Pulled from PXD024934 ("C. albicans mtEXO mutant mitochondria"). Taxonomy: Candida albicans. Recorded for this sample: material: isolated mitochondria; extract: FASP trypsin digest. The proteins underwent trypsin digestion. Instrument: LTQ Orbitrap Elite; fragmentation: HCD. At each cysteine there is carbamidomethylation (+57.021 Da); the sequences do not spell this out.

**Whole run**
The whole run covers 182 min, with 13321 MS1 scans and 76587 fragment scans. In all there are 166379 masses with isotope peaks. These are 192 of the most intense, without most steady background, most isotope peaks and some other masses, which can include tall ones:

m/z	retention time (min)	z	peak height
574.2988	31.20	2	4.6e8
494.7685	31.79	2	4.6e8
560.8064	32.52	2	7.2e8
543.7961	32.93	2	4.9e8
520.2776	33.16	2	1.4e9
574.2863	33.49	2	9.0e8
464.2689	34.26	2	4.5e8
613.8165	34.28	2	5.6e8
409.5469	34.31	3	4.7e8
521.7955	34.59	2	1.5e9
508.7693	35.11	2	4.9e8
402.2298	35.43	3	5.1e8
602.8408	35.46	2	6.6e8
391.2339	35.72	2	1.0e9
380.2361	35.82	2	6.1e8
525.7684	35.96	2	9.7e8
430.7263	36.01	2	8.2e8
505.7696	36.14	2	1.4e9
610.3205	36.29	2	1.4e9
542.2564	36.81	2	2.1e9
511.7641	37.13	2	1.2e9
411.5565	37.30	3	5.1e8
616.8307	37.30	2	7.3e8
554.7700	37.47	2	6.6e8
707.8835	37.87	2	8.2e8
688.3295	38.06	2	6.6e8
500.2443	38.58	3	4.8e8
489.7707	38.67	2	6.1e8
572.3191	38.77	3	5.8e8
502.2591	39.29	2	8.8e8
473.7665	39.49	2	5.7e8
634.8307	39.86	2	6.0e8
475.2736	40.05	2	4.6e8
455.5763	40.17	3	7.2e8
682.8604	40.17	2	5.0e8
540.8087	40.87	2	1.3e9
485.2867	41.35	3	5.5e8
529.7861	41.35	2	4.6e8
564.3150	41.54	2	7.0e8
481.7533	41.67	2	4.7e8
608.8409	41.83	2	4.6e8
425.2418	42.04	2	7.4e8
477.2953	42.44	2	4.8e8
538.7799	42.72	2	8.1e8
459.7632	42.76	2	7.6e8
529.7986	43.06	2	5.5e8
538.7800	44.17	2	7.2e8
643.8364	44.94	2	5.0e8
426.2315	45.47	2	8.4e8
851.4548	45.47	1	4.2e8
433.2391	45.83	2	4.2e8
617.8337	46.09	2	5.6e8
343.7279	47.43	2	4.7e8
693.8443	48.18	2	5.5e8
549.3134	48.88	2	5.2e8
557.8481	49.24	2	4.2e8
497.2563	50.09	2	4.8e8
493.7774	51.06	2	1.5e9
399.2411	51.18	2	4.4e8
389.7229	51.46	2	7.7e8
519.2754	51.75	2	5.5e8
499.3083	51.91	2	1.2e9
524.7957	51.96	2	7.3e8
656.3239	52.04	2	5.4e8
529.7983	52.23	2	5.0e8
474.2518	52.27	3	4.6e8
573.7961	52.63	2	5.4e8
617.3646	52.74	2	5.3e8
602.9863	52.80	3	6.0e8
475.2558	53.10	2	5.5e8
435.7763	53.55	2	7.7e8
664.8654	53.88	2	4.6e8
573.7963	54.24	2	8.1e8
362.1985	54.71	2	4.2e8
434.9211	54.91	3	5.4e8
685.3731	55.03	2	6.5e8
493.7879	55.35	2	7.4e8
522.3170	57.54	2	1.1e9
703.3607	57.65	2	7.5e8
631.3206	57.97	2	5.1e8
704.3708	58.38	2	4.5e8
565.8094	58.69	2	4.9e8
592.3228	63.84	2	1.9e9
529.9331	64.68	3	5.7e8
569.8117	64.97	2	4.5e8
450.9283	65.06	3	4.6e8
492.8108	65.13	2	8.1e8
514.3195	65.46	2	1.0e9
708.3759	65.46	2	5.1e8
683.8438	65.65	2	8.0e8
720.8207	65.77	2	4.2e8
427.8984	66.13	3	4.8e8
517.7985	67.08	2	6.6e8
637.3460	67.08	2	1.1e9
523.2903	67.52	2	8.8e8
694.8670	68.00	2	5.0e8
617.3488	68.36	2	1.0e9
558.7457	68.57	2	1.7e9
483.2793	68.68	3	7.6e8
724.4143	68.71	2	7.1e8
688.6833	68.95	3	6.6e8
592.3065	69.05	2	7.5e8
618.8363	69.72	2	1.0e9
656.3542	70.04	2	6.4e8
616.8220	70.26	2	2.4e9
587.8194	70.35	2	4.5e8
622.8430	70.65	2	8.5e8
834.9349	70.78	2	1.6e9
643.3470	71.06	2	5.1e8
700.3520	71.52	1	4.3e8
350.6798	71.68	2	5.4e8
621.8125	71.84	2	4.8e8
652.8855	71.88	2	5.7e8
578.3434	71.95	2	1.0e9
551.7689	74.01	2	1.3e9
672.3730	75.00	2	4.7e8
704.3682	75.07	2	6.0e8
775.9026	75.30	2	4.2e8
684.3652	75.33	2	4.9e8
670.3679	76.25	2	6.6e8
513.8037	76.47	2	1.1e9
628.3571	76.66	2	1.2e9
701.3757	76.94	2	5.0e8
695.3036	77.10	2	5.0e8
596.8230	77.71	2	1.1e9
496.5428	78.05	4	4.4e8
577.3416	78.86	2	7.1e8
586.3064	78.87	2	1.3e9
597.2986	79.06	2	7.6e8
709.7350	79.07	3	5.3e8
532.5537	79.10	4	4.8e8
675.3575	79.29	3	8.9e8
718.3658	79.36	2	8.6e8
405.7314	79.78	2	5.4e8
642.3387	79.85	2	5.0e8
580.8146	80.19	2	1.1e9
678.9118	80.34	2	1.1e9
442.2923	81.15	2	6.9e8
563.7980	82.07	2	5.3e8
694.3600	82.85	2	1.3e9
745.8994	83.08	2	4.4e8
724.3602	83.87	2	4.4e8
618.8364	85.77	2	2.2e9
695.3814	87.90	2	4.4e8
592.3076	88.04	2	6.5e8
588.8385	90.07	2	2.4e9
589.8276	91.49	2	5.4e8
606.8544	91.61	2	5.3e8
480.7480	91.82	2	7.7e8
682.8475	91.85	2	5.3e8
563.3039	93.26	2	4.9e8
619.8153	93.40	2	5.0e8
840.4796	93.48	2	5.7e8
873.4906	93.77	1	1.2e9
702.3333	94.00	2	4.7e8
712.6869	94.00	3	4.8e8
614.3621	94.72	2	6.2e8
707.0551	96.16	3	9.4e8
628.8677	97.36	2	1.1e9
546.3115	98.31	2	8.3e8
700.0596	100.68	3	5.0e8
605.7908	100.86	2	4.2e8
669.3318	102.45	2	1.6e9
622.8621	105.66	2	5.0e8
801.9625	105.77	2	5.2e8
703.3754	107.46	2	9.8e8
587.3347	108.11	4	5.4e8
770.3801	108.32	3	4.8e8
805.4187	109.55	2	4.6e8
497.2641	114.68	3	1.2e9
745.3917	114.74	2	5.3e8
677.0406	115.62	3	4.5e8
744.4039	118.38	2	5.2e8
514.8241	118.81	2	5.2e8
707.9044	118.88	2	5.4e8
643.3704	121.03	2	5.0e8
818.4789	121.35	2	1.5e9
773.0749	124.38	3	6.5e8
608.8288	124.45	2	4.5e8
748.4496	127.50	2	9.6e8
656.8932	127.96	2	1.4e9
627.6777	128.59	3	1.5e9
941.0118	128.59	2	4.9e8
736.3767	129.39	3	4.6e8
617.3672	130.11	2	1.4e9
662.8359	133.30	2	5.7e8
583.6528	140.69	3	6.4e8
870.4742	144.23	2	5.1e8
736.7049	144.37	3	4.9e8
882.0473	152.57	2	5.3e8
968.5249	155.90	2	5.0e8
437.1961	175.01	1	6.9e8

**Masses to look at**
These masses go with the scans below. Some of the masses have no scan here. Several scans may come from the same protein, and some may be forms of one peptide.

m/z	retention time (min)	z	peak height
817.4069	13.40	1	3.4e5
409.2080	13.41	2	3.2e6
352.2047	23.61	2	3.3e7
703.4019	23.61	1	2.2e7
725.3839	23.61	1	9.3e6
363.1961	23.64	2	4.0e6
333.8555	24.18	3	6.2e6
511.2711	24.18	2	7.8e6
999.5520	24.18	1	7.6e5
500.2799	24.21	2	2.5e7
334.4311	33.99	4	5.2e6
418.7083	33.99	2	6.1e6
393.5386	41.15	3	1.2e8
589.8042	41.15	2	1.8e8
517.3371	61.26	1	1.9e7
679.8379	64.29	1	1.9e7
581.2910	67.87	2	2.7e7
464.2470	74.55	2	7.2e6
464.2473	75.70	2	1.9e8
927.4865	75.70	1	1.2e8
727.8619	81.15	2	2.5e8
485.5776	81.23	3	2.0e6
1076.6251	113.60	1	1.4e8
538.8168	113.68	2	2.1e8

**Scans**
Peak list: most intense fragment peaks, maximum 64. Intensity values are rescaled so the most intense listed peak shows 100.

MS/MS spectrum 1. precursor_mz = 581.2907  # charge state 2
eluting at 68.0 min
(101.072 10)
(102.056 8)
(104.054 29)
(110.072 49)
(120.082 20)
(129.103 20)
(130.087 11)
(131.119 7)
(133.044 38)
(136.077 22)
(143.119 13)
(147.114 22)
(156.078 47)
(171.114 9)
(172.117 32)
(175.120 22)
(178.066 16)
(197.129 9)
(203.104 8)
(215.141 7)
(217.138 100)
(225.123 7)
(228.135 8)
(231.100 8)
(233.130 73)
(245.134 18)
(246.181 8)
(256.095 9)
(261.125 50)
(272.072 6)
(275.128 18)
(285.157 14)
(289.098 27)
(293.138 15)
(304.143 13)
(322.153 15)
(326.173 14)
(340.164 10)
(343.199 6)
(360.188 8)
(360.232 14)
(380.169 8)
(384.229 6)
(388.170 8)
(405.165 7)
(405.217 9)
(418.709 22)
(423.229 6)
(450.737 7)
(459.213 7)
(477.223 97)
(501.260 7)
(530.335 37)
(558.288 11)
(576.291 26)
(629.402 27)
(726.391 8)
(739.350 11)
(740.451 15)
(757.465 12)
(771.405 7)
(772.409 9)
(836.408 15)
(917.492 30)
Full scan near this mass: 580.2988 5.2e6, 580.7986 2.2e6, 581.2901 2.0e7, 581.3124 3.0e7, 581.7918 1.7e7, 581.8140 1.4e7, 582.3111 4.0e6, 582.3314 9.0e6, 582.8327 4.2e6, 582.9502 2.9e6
Fragment assignments: 101.07 immonium Q, 110.07 immonium H, 136.08 immonium Y, 156.08 y1, 197.13 a2, 225.12 b2, 275.13 y2-18, 293.14 y2, 304.14 internal PSH-18, 322.15 internal PSH, 326.17 b3, 380.17 y3, 405.22 b4-18, 418.71 y7(2+), 423.23 b4, 459.21 y4-18, 477.22 y4, 576.29 y5, 739.35 y6, 836.41 y7
Candidate: (-17.03)-QLTPYVPSHH
Certainty: 0.99
Likely interfering peptide: MLCQVGLNVK/2 at m/z 581.31, with 147.11 y1, 245.13 b2, 246.18 y2, 405.17 b3, 530.34 y5, 629.40 y6, 757.47 y7, 917.49 y8

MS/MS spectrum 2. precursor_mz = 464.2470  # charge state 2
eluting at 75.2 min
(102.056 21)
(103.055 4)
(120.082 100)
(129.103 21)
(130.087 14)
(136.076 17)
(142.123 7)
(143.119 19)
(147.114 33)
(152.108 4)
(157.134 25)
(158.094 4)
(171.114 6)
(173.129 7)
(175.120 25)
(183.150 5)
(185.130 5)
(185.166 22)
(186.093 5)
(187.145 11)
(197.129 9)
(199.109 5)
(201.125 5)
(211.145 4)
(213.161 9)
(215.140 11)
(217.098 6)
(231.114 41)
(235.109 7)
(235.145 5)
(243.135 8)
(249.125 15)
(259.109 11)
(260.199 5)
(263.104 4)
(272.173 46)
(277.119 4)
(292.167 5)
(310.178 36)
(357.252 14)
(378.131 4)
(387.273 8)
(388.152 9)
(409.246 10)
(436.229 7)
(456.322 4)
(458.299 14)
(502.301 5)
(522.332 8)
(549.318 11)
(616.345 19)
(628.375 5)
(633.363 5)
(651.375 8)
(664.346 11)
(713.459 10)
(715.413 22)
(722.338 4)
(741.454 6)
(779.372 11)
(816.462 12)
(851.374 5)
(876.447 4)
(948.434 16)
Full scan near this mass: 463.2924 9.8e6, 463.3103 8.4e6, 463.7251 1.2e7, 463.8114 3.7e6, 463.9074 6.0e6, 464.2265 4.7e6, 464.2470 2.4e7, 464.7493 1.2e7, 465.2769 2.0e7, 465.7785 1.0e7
Fragment assignments: 102.06 a1, 120.08 immonium F, 129.10 y1-18, 130.09 y1-17, 136.08 immonium Y, 147.11 y1, 249.13 a2, 259.11 b2-18, 277.12 b2, 292.17 y2-18, 310.18 y2, 388.15 b3-18, 409.25 y3, 522.33 y4, 633.36 y5-18, 651.38 y5
Candidate: EFELVYK
Certainty: 0.99

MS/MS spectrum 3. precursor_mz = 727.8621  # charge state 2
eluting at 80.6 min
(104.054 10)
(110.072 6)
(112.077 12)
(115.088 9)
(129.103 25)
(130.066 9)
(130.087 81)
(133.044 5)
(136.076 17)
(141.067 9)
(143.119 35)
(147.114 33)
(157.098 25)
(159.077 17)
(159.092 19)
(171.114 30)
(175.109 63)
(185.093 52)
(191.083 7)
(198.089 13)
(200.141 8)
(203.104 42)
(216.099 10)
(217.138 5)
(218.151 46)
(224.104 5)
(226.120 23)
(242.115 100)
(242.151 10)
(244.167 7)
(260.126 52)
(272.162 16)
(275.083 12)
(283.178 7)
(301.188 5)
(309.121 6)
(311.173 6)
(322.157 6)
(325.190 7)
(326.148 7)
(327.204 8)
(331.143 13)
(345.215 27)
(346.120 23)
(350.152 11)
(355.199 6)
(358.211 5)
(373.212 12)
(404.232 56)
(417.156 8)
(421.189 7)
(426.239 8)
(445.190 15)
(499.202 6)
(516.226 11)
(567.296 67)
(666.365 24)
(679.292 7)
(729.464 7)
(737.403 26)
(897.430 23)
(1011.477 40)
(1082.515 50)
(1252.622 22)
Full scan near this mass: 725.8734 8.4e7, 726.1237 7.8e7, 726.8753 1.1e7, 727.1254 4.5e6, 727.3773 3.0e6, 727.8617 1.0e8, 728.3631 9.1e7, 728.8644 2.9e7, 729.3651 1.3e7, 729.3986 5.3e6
Fragment assignments: 129.10 y1-18, 130.09 y1-17, 133.04 immonium C(cam), 136.08 immonium Y, 141.07 internal TG-18, 143.12 internal GL-28, 147.11 y1, 159.08 internal TG, 159.09 immonium W, 171.11 internal GL, 175.11 a2, 185.09 b2-18, 200.14 y2-18, 203.10 b2, 218.15 y2, 242.12 b3-18, 242.15 internal GLA, 260.13 b3, 272.16 internal TGL, 275.08 internal NC, 322.16 internal YW-28, 331.14 internal CAV, 345.22 a4, 346.12 internal ANC, 350.15 internal YW, 355.20 b4-18, 373.21 b4, 404.23 y3, 417.16 internal ANCA, 421.19 internal YWA, 426.24 b5-18, 445.19 internal NCAV, 567.30 y4, 666.37 y5, 737.40 y6, 897.43 y7, 1011.48 y8, 1082.52 y9, 1252.62 y11
Candidate: TTGLANCAVYWAK
Certainty: 0.99

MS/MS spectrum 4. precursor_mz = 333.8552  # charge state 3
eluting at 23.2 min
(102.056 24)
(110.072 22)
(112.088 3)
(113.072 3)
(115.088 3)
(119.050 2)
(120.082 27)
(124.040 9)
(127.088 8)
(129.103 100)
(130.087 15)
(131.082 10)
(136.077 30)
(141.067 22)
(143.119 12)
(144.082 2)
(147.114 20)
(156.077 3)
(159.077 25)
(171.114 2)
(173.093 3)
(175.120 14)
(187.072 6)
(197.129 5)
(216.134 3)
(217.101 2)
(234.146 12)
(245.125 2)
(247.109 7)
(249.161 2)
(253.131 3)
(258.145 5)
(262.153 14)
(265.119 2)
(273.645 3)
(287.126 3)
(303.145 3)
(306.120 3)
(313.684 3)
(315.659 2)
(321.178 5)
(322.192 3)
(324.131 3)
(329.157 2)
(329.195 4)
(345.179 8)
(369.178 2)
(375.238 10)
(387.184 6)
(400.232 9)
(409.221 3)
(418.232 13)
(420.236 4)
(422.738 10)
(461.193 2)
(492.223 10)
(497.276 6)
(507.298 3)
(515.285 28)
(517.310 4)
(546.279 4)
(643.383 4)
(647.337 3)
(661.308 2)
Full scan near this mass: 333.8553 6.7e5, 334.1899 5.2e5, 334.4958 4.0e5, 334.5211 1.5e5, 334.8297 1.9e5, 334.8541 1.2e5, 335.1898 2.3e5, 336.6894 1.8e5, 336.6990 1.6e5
Fragment assignments: 102.06 immonium E, 129.10 y1-18, 130.09 y1-17, 147.11 y1, 159.08 a2, 187.07 b2, 216.13 y2-18, 234.15 y2, 258.15 y5(2+), 313.68 y6-17(2+), 321.18 y3, 322.19 y6(2+), 369.18 internal PPSS, 418.23 y4, 497.28 y5-18, 515.29 y5, 643.38 y6
Candidate: GEGLKPPSSK
Certainty: 0.99

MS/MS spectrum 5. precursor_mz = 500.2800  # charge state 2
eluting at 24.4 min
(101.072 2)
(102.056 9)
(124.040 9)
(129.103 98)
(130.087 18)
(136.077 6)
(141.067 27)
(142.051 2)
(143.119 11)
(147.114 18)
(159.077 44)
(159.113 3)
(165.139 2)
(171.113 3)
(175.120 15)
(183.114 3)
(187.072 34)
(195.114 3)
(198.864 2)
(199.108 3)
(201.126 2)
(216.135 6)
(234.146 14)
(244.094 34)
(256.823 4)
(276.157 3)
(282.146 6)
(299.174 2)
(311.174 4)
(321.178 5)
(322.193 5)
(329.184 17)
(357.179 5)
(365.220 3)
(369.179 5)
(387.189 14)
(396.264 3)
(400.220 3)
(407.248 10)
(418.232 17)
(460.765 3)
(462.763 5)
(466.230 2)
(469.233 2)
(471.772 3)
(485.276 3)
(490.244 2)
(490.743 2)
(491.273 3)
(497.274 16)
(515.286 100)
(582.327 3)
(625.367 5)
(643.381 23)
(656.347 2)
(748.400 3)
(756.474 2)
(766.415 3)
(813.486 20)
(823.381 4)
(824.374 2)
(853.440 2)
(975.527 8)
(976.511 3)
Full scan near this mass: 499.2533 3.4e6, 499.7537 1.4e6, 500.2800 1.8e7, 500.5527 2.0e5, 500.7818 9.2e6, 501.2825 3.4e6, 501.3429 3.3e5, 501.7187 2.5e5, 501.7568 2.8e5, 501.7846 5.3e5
The same neutral mass as scan 4, in a different charge state. Recurring here: that scan's b2, y1, y2, y3, y4, y5, y6 and y6(2+).
Fragment assignments: 102.06 immonium E, 129.10 y1-18, 130.09 y1-17, 143.12 internal GL-28, 147.11 y1, 159.08 a2, 171.11 internal GL, 187.07 b2, 195.11 internal PP, 216.14 y2-18, 234.15 y2, 244.09 b3, 282.15 internal PPS, 321.18 y3, 322.19 y6(2+), 329.18 a4, 357.18 b4, 369.18 internal PPSS, 396.26 internal GLKP, 400.22 y4-18, 407.25 y8(2+), 418.23 y4, 462.76 y9-18(2+), 471.77 y9(2+), 485.28 b5, 491.27 precursor-18(2+), 497.27 y5-18, 515.29 y5, 582.33 b6, 625.37 y6-18, 643.38 y6, 748.40 b8-18, 756.47 y7, 766.42 b8, 813.49 y8, 853.44 b9
Candidate: GEGLKPPSSK
Certainty: 0.99

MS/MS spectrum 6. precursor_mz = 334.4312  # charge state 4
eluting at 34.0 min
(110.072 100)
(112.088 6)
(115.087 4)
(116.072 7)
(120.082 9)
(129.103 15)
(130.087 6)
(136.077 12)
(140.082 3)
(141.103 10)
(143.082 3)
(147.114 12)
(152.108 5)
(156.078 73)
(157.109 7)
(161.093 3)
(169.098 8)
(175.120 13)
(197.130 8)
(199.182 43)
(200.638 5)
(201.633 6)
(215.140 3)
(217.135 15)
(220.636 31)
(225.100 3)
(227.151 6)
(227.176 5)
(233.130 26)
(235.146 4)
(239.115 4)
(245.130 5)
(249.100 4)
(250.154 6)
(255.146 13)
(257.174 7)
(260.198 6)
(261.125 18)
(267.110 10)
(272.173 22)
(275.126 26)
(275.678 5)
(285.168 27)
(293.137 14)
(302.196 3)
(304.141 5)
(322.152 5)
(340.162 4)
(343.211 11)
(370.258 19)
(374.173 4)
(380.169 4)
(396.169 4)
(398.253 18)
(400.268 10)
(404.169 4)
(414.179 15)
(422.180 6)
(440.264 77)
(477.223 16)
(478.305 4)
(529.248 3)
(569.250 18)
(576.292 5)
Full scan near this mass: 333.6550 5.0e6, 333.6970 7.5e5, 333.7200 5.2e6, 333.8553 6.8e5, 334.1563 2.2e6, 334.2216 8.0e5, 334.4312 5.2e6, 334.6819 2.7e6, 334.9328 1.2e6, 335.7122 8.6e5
Relative to scan 1, this peptide measures about 173.13 Da heavier. Shared peaks include that scan's y1, y2, y3, y4 and y5. Shifted by that mass: that scan's b2 to 398.25 (b3 here).
Fragment assignments: 110.07 immonium H, 112.09 immonium R-17, 136.08 immonium Y, 156.08 y1, 239.12 y4(2+), 250.15 b4(2+), 257.17 a2, 275.13 y2-18, 285.17 b2, 293.14 y2, 304.14 internal PSH-18, 322.15 internal PSH, 370.26 a3, 380.17 y3, 398.25 b3, 477.22 y4, 576.29 y5
Candidate: RQLTPYVPSHH
Certainty: 0.99

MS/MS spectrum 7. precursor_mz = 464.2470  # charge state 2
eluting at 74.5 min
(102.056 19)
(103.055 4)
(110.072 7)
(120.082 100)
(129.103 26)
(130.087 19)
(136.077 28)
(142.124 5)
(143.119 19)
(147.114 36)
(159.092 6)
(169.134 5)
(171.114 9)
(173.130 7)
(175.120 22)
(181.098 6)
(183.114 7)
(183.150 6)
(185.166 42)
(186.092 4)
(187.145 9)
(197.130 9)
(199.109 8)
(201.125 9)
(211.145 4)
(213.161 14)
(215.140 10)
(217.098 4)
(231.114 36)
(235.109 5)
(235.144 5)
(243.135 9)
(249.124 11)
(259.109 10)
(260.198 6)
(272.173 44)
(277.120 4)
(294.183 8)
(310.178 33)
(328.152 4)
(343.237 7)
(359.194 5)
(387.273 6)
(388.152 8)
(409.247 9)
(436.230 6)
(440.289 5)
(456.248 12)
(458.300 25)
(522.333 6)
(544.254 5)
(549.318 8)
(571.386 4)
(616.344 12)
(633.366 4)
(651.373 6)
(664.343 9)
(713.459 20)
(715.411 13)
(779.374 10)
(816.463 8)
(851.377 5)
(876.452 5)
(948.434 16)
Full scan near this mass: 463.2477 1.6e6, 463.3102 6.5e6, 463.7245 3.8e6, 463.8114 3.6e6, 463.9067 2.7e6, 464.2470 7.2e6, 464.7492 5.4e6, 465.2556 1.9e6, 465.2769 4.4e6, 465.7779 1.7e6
The same precursor as scan 2. The peaks in common include that scan's b2, y1, y2, y3, y4 and y5.
Fragment assignments: 102.06 a1, 120.08 immonium F, 129.10 y1-18, 130.09 y1-17, 136.08 immonium Y, 147.11 y1, 249.12 a2, 259.11 b2-18, 277.12 b2, 310.18 y2, 388.15 b3-18, 409.25 y3, 522.33 y4, 633.37 y5-18, 651.37 y5
Candidate: EFELVYK
Certainty: 0.99

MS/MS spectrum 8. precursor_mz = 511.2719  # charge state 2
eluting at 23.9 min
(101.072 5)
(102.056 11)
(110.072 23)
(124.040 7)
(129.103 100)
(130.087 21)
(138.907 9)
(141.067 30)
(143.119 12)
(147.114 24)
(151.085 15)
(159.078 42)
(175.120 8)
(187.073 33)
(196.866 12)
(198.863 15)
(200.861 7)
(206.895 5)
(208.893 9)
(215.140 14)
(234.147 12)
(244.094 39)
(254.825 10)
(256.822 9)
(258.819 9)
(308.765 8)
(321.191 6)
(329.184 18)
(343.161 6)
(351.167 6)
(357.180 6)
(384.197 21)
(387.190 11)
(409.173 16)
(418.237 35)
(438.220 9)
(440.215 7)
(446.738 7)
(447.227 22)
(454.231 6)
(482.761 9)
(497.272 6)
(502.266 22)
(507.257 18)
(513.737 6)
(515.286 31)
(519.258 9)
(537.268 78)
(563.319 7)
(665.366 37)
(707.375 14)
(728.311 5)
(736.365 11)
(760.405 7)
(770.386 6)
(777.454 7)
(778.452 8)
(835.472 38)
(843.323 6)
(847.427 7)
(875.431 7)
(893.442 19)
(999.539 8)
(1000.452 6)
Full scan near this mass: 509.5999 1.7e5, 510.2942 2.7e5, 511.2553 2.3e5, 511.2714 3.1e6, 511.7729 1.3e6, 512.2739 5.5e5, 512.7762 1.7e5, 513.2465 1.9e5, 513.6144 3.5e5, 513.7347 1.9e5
Fragment assignments: no assignments
Candidate: unknown

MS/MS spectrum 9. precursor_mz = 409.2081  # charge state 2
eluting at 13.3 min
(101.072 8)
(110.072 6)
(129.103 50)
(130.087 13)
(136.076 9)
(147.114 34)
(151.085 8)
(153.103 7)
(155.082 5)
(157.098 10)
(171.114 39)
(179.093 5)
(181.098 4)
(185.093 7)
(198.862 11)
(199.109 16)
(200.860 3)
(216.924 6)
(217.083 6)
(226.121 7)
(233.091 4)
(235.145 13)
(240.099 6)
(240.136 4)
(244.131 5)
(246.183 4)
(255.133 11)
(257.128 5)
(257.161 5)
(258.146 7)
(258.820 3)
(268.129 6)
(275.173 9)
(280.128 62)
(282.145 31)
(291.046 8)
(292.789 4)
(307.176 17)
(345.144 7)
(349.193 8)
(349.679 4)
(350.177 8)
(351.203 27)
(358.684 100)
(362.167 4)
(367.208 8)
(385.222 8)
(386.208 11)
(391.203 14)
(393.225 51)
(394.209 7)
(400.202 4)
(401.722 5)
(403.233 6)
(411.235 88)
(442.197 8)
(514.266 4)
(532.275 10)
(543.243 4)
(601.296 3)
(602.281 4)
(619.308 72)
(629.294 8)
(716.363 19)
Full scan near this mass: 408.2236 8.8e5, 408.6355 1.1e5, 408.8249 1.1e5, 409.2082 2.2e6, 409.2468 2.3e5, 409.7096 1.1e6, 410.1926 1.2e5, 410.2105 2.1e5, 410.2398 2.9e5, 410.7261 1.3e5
Fragment assignments: 101.07 immonium Q, 129.10 y1-18, 130.09 y1-17, 147.11 y1, 171.11 a2, 181.10 b2-18, 199.11 b2, 257.16 y2-18, 258.15 a3, 268.13 b3-18, 275.17 y2, 345.14 internal SEQ, 349.68 y6-18(2+), 358.68 y6(2+), 385.22 y3-18, 386.21 y3-17, 400.20 precursor-18(2+), 403.23 y3, 442.20 internal PSEQ, 514.27 y4-18, 532.28 y4, 543.24 b5, 601.30 y5-18, 602.28 y5-17, 619.31 y5, 716.36 y6
Candidate: TPSEQQK
Certainty: 0.99

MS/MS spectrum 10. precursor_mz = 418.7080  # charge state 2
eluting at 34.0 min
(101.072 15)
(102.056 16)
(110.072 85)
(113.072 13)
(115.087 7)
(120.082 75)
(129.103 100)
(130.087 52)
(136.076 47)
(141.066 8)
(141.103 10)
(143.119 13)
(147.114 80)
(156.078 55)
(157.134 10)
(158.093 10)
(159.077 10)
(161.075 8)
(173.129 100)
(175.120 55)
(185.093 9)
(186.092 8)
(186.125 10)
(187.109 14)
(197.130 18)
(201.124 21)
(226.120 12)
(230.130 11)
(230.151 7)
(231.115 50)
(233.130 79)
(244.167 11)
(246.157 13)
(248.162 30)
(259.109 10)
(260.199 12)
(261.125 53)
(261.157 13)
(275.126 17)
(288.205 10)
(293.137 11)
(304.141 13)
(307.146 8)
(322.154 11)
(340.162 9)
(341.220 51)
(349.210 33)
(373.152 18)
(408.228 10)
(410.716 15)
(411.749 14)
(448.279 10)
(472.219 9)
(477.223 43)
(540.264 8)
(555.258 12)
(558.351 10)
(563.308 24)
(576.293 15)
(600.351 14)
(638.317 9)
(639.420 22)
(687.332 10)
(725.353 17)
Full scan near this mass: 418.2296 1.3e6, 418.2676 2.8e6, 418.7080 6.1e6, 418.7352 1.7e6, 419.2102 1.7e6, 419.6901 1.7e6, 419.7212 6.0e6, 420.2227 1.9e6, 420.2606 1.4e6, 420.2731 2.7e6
Fragment assignments: 110.07 immonium H, 136.08 immonium Y, 156.08 y1, 233.13 a2, 261.13 b2, 275.13 y2-18, 293.14 y2, 304.14 internal PSH-18, 322.15 internal PSH, 477.22 y4, 576.29 y5
Candidate: PYVPSHH
Certainty: 0.25
Alternative assignments: something else 0.75

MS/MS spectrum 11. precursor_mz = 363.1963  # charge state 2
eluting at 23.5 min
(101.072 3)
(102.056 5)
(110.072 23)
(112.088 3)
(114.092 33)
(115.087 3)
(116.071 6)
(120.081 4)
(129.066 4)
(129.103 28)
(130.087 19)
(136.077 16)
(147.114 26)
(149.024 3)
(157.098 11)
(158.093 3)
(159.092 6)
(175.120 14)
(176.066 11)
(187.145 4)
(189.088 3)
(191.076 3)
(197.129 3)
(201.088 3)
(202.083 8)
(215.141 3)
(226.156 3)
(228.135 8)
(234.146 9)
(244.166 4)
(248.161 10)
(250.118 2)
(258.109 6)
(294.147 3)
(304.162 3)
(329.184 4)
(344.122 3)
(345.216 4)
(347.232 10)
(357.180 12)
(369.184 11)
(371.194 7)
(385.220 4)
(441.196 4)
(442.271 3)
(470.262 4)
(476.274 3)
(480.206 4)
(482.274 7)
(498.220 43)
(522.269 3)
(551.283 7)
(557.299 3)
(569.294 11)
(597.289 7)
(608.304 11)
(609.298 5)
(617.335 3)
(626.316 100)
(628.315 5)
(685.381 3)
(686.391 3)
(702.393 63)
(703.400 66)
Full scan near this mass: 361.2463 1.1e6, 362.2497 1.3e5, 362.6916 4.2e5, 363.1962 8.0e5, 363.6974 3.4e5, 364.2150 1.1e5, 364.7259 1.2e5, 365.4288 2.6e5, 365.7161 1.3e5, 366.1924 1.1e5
Fragment assignments: 129.10 a2, 130.09 y1-17, 147.11 y1, 157.10 b2, 228.14 b3, 234.15 y2, 347.23 y3, 551.28 y5-18, 569.29 y5, 608.30 y6-18, 626.32 y6
Candidate: VGAELSK with a sodium ion in place of a proton (+21.982 Da); the site is not settled
Certainty: 0.90

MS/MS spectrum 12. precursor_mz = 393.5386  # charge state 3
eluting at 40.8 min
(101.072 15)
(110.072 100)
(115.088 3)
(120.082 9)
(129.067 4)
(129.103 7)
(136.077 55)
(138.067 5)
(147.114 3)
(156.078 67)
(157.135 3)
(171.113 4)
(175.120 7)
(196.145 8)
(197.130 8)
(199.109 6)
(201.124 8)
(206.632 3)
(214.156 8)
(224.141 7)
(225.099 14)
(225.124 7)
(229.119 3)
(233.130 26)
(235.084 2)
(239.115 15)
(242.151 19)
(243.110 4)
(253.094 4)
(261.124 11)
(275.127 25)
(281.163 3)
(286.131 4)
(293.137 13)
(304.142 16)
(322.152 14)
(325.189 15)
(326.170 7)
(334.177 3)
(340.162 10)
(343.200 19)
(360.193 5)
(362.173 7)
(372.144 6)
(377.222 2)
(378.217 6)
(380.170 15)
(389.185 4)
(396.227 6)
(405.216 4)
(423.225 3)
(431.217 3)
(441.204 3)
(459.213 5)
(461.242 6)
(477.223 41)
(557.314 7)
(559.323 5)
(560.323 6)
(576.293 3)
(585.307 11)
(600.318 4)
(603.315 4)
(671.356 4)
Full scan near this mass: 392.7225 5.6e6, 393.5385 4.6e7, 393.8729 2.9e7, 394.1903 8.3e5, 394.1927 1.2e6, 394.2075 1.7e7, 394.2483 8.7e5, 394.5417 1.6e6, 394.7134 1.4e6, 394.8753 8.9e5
Relative to scan 1, the neutral mass is about 17.03 Da heavier. Recurring here: scan 1's y1, y2, y3, y4 and y5. Moved by the same mass: that scan's b2 to 242.15, b3 to 343.20.
Fragment assignments: 101.07 a1, 110.07 immonium H, 136.08 immonium Y, 138.07 y1-18, 156.08 y1, 171.11 internal TP-28, 197.13 internal VP, 199.11 internal TP, 214.16 a2, 224.14 b2-18, 225.10 internal SH, 225.12 b2-17, 233.13 internal PY-28, 239.12 y4(2+), 242.15 b2, 261.12 internal PY, 275.13 y2-18, 293.14 y2, 304.14 internal PSH-18, 322.15 internal PSH, 325.19 b3-18, 326.17 b3-17, 343.20 b3, 360.19 internal PYV, 362.17 internal TPY, 380.17 y3, 423.23 b4-17, 459.21 y4-18, 461.24 internal TPYV, 477.22 y4, 576.29 y5, 585.31 b5-18, 603.32 b5
Candidate: QLTPYVPSHH
Certainty: 0.99

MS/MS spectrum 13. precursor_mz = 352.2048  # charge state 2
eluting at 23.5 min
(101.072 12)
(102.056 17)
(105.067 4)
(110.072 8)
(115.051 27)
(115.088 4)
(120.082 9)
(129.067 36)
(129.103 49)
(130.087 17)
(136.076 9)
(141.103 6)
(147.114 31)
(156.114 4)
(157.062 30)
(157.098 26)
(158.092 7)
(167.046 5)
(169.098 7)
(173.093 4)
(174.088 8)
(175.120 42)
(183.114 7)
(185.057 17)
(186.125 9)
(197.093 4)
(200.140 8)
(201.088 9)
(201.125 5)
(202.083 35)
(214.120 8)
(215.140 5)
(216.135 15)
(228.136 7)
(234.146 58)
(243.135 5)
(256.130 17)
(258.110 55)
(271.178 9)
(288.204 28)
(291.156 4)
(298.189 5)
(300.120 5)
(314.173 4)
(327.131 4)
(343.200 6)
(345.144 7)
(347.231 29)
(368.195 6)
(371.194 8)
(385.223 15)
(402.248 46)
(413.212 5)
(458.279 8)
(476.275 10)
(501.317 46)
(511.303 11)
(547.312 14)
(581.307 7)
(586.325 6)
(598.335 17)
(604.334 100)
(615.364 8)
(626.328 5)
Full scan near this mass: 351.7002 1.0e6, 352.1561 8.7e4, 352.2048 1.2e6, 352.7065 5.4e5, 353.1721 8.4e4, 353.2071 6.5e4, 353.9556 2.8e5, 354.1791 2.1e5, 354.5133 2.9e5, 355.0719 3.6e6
Relative to scan 11, the neutral mass is about 21.98 Da lighter. The peaks in common include scan 11's b2, b3, y1, y2 and y3. Moved by the same mass: scan 11's y5 to 547.31, y6 to 604.33.
Fragment assignments: 102.06 immonium E, 129.10 a2, 130.09 y1-17, 147.11 y1, 157.10 b2, 200.14 a3, 216.14 y2-18, 228.14 b3, 234.15 y2, 258.11 internal GAE, 314.17 internal AEL, 343.20 precursor-18(2+), 347.23 y3, 371.19 internal GAEL, 476.28 y4, 547.31 y5, 586.33 y6-18, 604.33 y6
Candidate: VGAELSK
Certainty: 0.99

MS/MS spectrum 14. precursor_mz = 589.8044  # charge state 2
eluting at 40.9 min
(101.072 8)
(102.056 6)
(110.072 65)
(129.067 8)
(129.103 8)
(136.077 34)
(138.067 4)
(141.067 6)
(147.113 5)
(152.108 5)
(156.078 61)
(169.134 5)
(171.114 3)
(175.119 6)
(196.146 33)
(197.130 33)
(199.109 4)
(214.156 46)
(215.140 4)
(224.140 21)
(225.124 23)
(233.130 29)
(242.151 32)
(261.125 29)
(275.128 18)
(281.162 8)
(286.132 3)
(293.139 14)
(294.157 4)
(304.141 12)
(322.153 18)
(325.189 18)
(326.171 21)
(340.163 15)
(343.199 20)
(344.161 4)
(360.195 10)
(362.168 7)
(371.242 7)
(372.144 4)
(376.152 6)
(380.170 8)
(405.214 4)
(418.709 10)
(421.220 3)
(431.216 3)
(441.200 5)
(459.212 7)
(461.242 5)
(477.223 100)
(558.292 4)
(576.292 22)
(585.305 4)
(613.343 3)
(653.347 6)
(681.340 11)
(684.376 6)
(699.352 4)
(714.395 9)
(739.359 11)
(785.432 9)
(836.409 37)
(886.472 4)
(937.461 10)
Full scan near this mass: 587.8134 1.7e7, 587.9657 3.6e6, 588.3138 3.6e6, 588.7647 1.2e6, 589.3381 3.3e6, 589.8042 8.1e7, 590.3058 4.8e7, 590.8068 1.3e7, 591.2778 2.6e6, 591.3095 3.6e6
Same neutral mass as scan 12, in a different charge state and at about the same time. Shared peaks include scan 12's b2, b3, y1, y2, y3, y4 and y5.
Fragment assignments: 101.07 a1, 110.07 immonium H, 136.08 immonium Y, 138.07 y1-18, 156.08 y1, 169.13 internal VP-28, 171.11 internal TP-28, 197.13 internal VP, 199.11 internal TP, 214.16 a2, 215.14 internal LT, 224.14 b2-18, 225.12 b2-17, 233.13 internal PY-28, 242.15 b2, 261.13 internal PY, 275.13 y2-18, 293.14 y2, 304.14 internal PSH-18, 322.15 internal PSH, 325.19 b3-18, 326.17 b3-17, 343.20 b3, 360.20 internal PYV, 380.17 y3, 418.71 y7(2+), 421.22 internal VPSH, 459.21 y4-18, 461.24 internal TPYV, 477.22 y4, 576.29 y5, 585.31 b5-18, 681.34 internal PYVPSH, 684.38 b6-18, 739.36 y6, 836.41 y7, 886.47 b8, 937.46 y8
Candidate: QLTPYVPSHH
Certainty: 0.99

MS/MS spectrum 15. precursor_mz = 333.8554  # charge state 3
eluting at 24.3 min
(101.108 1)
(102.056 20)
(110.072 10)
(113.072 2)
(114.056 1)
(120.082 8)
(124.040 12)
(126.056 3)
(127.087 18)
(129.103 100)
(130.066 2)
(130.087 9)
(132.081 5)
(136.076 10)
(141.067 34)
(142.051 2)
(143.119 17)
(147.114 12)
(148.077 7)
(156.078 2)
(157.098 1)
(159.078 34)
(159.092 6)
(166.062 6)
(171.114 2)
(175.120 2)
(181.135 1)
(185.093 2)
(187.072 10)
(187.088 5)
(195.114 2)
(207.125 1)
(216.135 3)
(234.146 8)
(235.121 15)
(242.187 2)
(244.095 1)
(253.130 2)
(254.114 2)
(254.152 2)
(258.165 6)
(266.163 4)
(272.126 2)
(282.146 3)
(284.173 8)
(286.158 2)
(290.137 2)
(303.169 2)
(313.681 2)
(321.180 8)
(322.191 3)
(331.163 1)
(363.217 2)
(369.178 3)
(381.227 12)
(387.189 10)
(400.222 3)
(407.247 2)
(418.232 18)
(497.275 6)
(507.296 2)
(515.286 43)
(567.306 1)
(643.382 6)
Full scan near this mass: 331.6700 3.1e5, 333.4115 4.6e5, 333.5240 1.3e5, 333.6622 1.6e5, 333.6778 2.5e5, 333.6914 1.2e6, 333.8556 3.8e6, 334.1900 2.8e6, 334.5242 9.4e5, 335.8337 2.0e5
Same precursor as scan 4. Recurring here: scan 4's b2, y1, y2, y3, y4, y5, y6 and y6(2+).
Fragment assignments: 101.11 immonium K, 102.06 immonium E, 129.10 y1-18, 130.09 y1-17, 147.11 y1, 159.08 a2, 187.07 b2, 216.14 y2-18, 234.15 y2, 244.10 b3, 254.11 internal PSS-18, 272.13 internal PSS, 282.15 internal PPS, 303.17 y3-18, 313.68 y6-17(2+), 321.18 y3, 322.19 y6(2+), 369.18 internal PPSS, 400.22 y4-18, 407.25 y8(2+), 418.23 y4, 497.28 y5-18, 515.29 y5, 643.38 y6
Candidate: GEGLKPPSSK
Certainty: 0.99

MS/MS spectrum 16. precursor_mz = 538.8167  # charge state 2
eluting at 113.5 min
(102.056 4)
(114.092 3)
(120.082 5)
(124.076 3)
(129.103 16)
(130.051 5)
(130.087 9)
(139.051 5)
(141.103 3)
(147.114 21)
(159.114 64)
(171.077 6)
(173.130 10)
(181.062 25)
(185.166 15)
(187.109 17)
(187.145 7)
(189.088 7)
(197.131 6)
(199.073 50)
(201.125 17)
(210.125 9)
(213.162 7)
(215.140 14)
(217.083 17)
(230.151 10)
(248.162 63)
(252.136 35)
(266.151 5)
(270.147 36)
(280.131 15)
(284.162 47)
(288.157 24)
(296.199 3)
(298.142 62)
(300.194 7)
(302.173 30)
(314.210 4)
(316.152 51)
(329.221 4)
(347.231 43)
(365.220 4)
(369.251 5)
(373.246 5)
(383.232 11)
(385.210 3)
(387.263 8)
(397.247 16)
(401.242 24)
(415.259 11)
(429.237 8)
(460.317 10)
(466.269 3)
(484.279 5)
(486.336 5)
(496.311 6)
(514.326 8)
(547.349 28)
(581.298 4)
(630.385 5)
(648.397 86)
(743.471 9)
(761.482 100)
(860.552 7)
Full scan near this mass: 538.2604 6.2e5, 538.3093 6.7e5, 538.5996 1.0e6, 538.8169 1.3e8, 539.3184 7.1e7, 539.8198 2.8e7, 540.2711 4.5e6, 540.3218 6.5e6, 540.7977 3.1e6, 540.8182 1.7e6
Fragment assignments: 102.06 a1, 129.10 y1-18, 130.05 b1, 130.09 y1-17, 147.11 y1, 159.11 internal SV-28, 173.13 internal SI-28, 185.17 internal VI-28, 187.11 internal SV, 187.15 internal IT-28, 189.09 a2, 197.13 internal IT-18, 199.07 b2-18, 201.13 internal SI, 213.16 internal VI, 215.14 internal IT, 217.08 b2, 230.15 y2-18, 248.16 y2, 284.16 internal ITS-18, 288.16 a3, 296.20 internal VIT-18, 298.14 b3-18, 300.19 internal SVI, 302.17 internal ITS, 314.21 internal VIT, 316.15 b3, 329.22 y3-18, 347.23 y3, 401.24 a4, 415.26 internal ITSI, 429.24 b4, 460.32 y4, 547.35 y5, 630.39 y6-18, 648.40 y6, 743.47 y7-18, 761.48 y7, 860.55 y8
Candidate: (+42.01)-SSVITSIVTK
Certainty: 0.99

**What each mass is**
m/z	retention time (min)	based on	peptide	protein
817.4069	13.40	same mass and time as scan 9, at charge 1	TPSEQQK	ATP20
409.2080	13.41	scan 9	TPSEQQK	ATP20
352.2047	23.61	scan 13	VGAELSK	ATP20
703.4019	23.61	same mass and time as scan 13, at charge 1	VGAELSK	ATP20
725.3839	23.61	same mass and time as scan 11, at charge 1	VGAELSK with a sodium ion in place of a proton (+21.982 Da) (unlocalised)	ATP20
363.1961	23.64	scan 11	VGAELSK + a sodium ion in place of a proton (+21.982 Da) (site open)	ATP20
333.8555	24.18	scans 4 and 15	GEGLKPPSSK	ATP20
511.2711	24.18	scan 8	unlabelled	-
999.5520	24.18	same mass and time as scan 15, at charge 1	GEGLKPPSSK	ATP20
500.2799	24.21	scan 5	GEGLKPPSSK	ATP20
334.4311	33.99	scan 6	RQLTPYVPSHH	ATP20
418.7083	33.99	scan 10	PYVPSHH (only a guess)	ATP20, if the peptide is right
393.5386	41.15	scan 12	QLTPYVPSHH	ATP20
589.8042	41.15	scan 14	QLTPYVPSHH	ATP20
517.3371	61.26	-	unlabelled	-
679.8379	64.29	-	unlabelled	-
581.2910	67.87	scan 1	(-17.03)-QLTPYVPSHH	ATP20
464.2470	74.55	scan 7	EFELVYK	ATP20
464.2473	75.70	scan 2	EFELVYK	ATP20
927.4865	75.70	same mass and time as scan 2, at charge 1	EFELVYK	ATP20
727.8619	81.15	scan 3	TTGLANCAVYWAK	ATP20
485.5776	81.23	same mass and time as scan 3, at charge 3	TTGLANCAVYWAK	ATP20
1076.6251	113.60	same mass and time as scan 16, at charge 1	(+42.01)-SSVITSIVTK	ATP20
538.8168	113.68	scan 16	(+42.01)-SSVITSIVTK	ATP20

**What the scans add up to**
- Scans 1, 2, 3, 4, 5, 6, 7, 9, 11, 12, 13, 14, 15 and 16: 8 peptides of F1F0 ATP synthase subunit g (ATP20, Q59M30). These scans cover residues 2-31, 36-52, 60-66 and 104-114 of its 114 residues. Scan 10 may belong here too.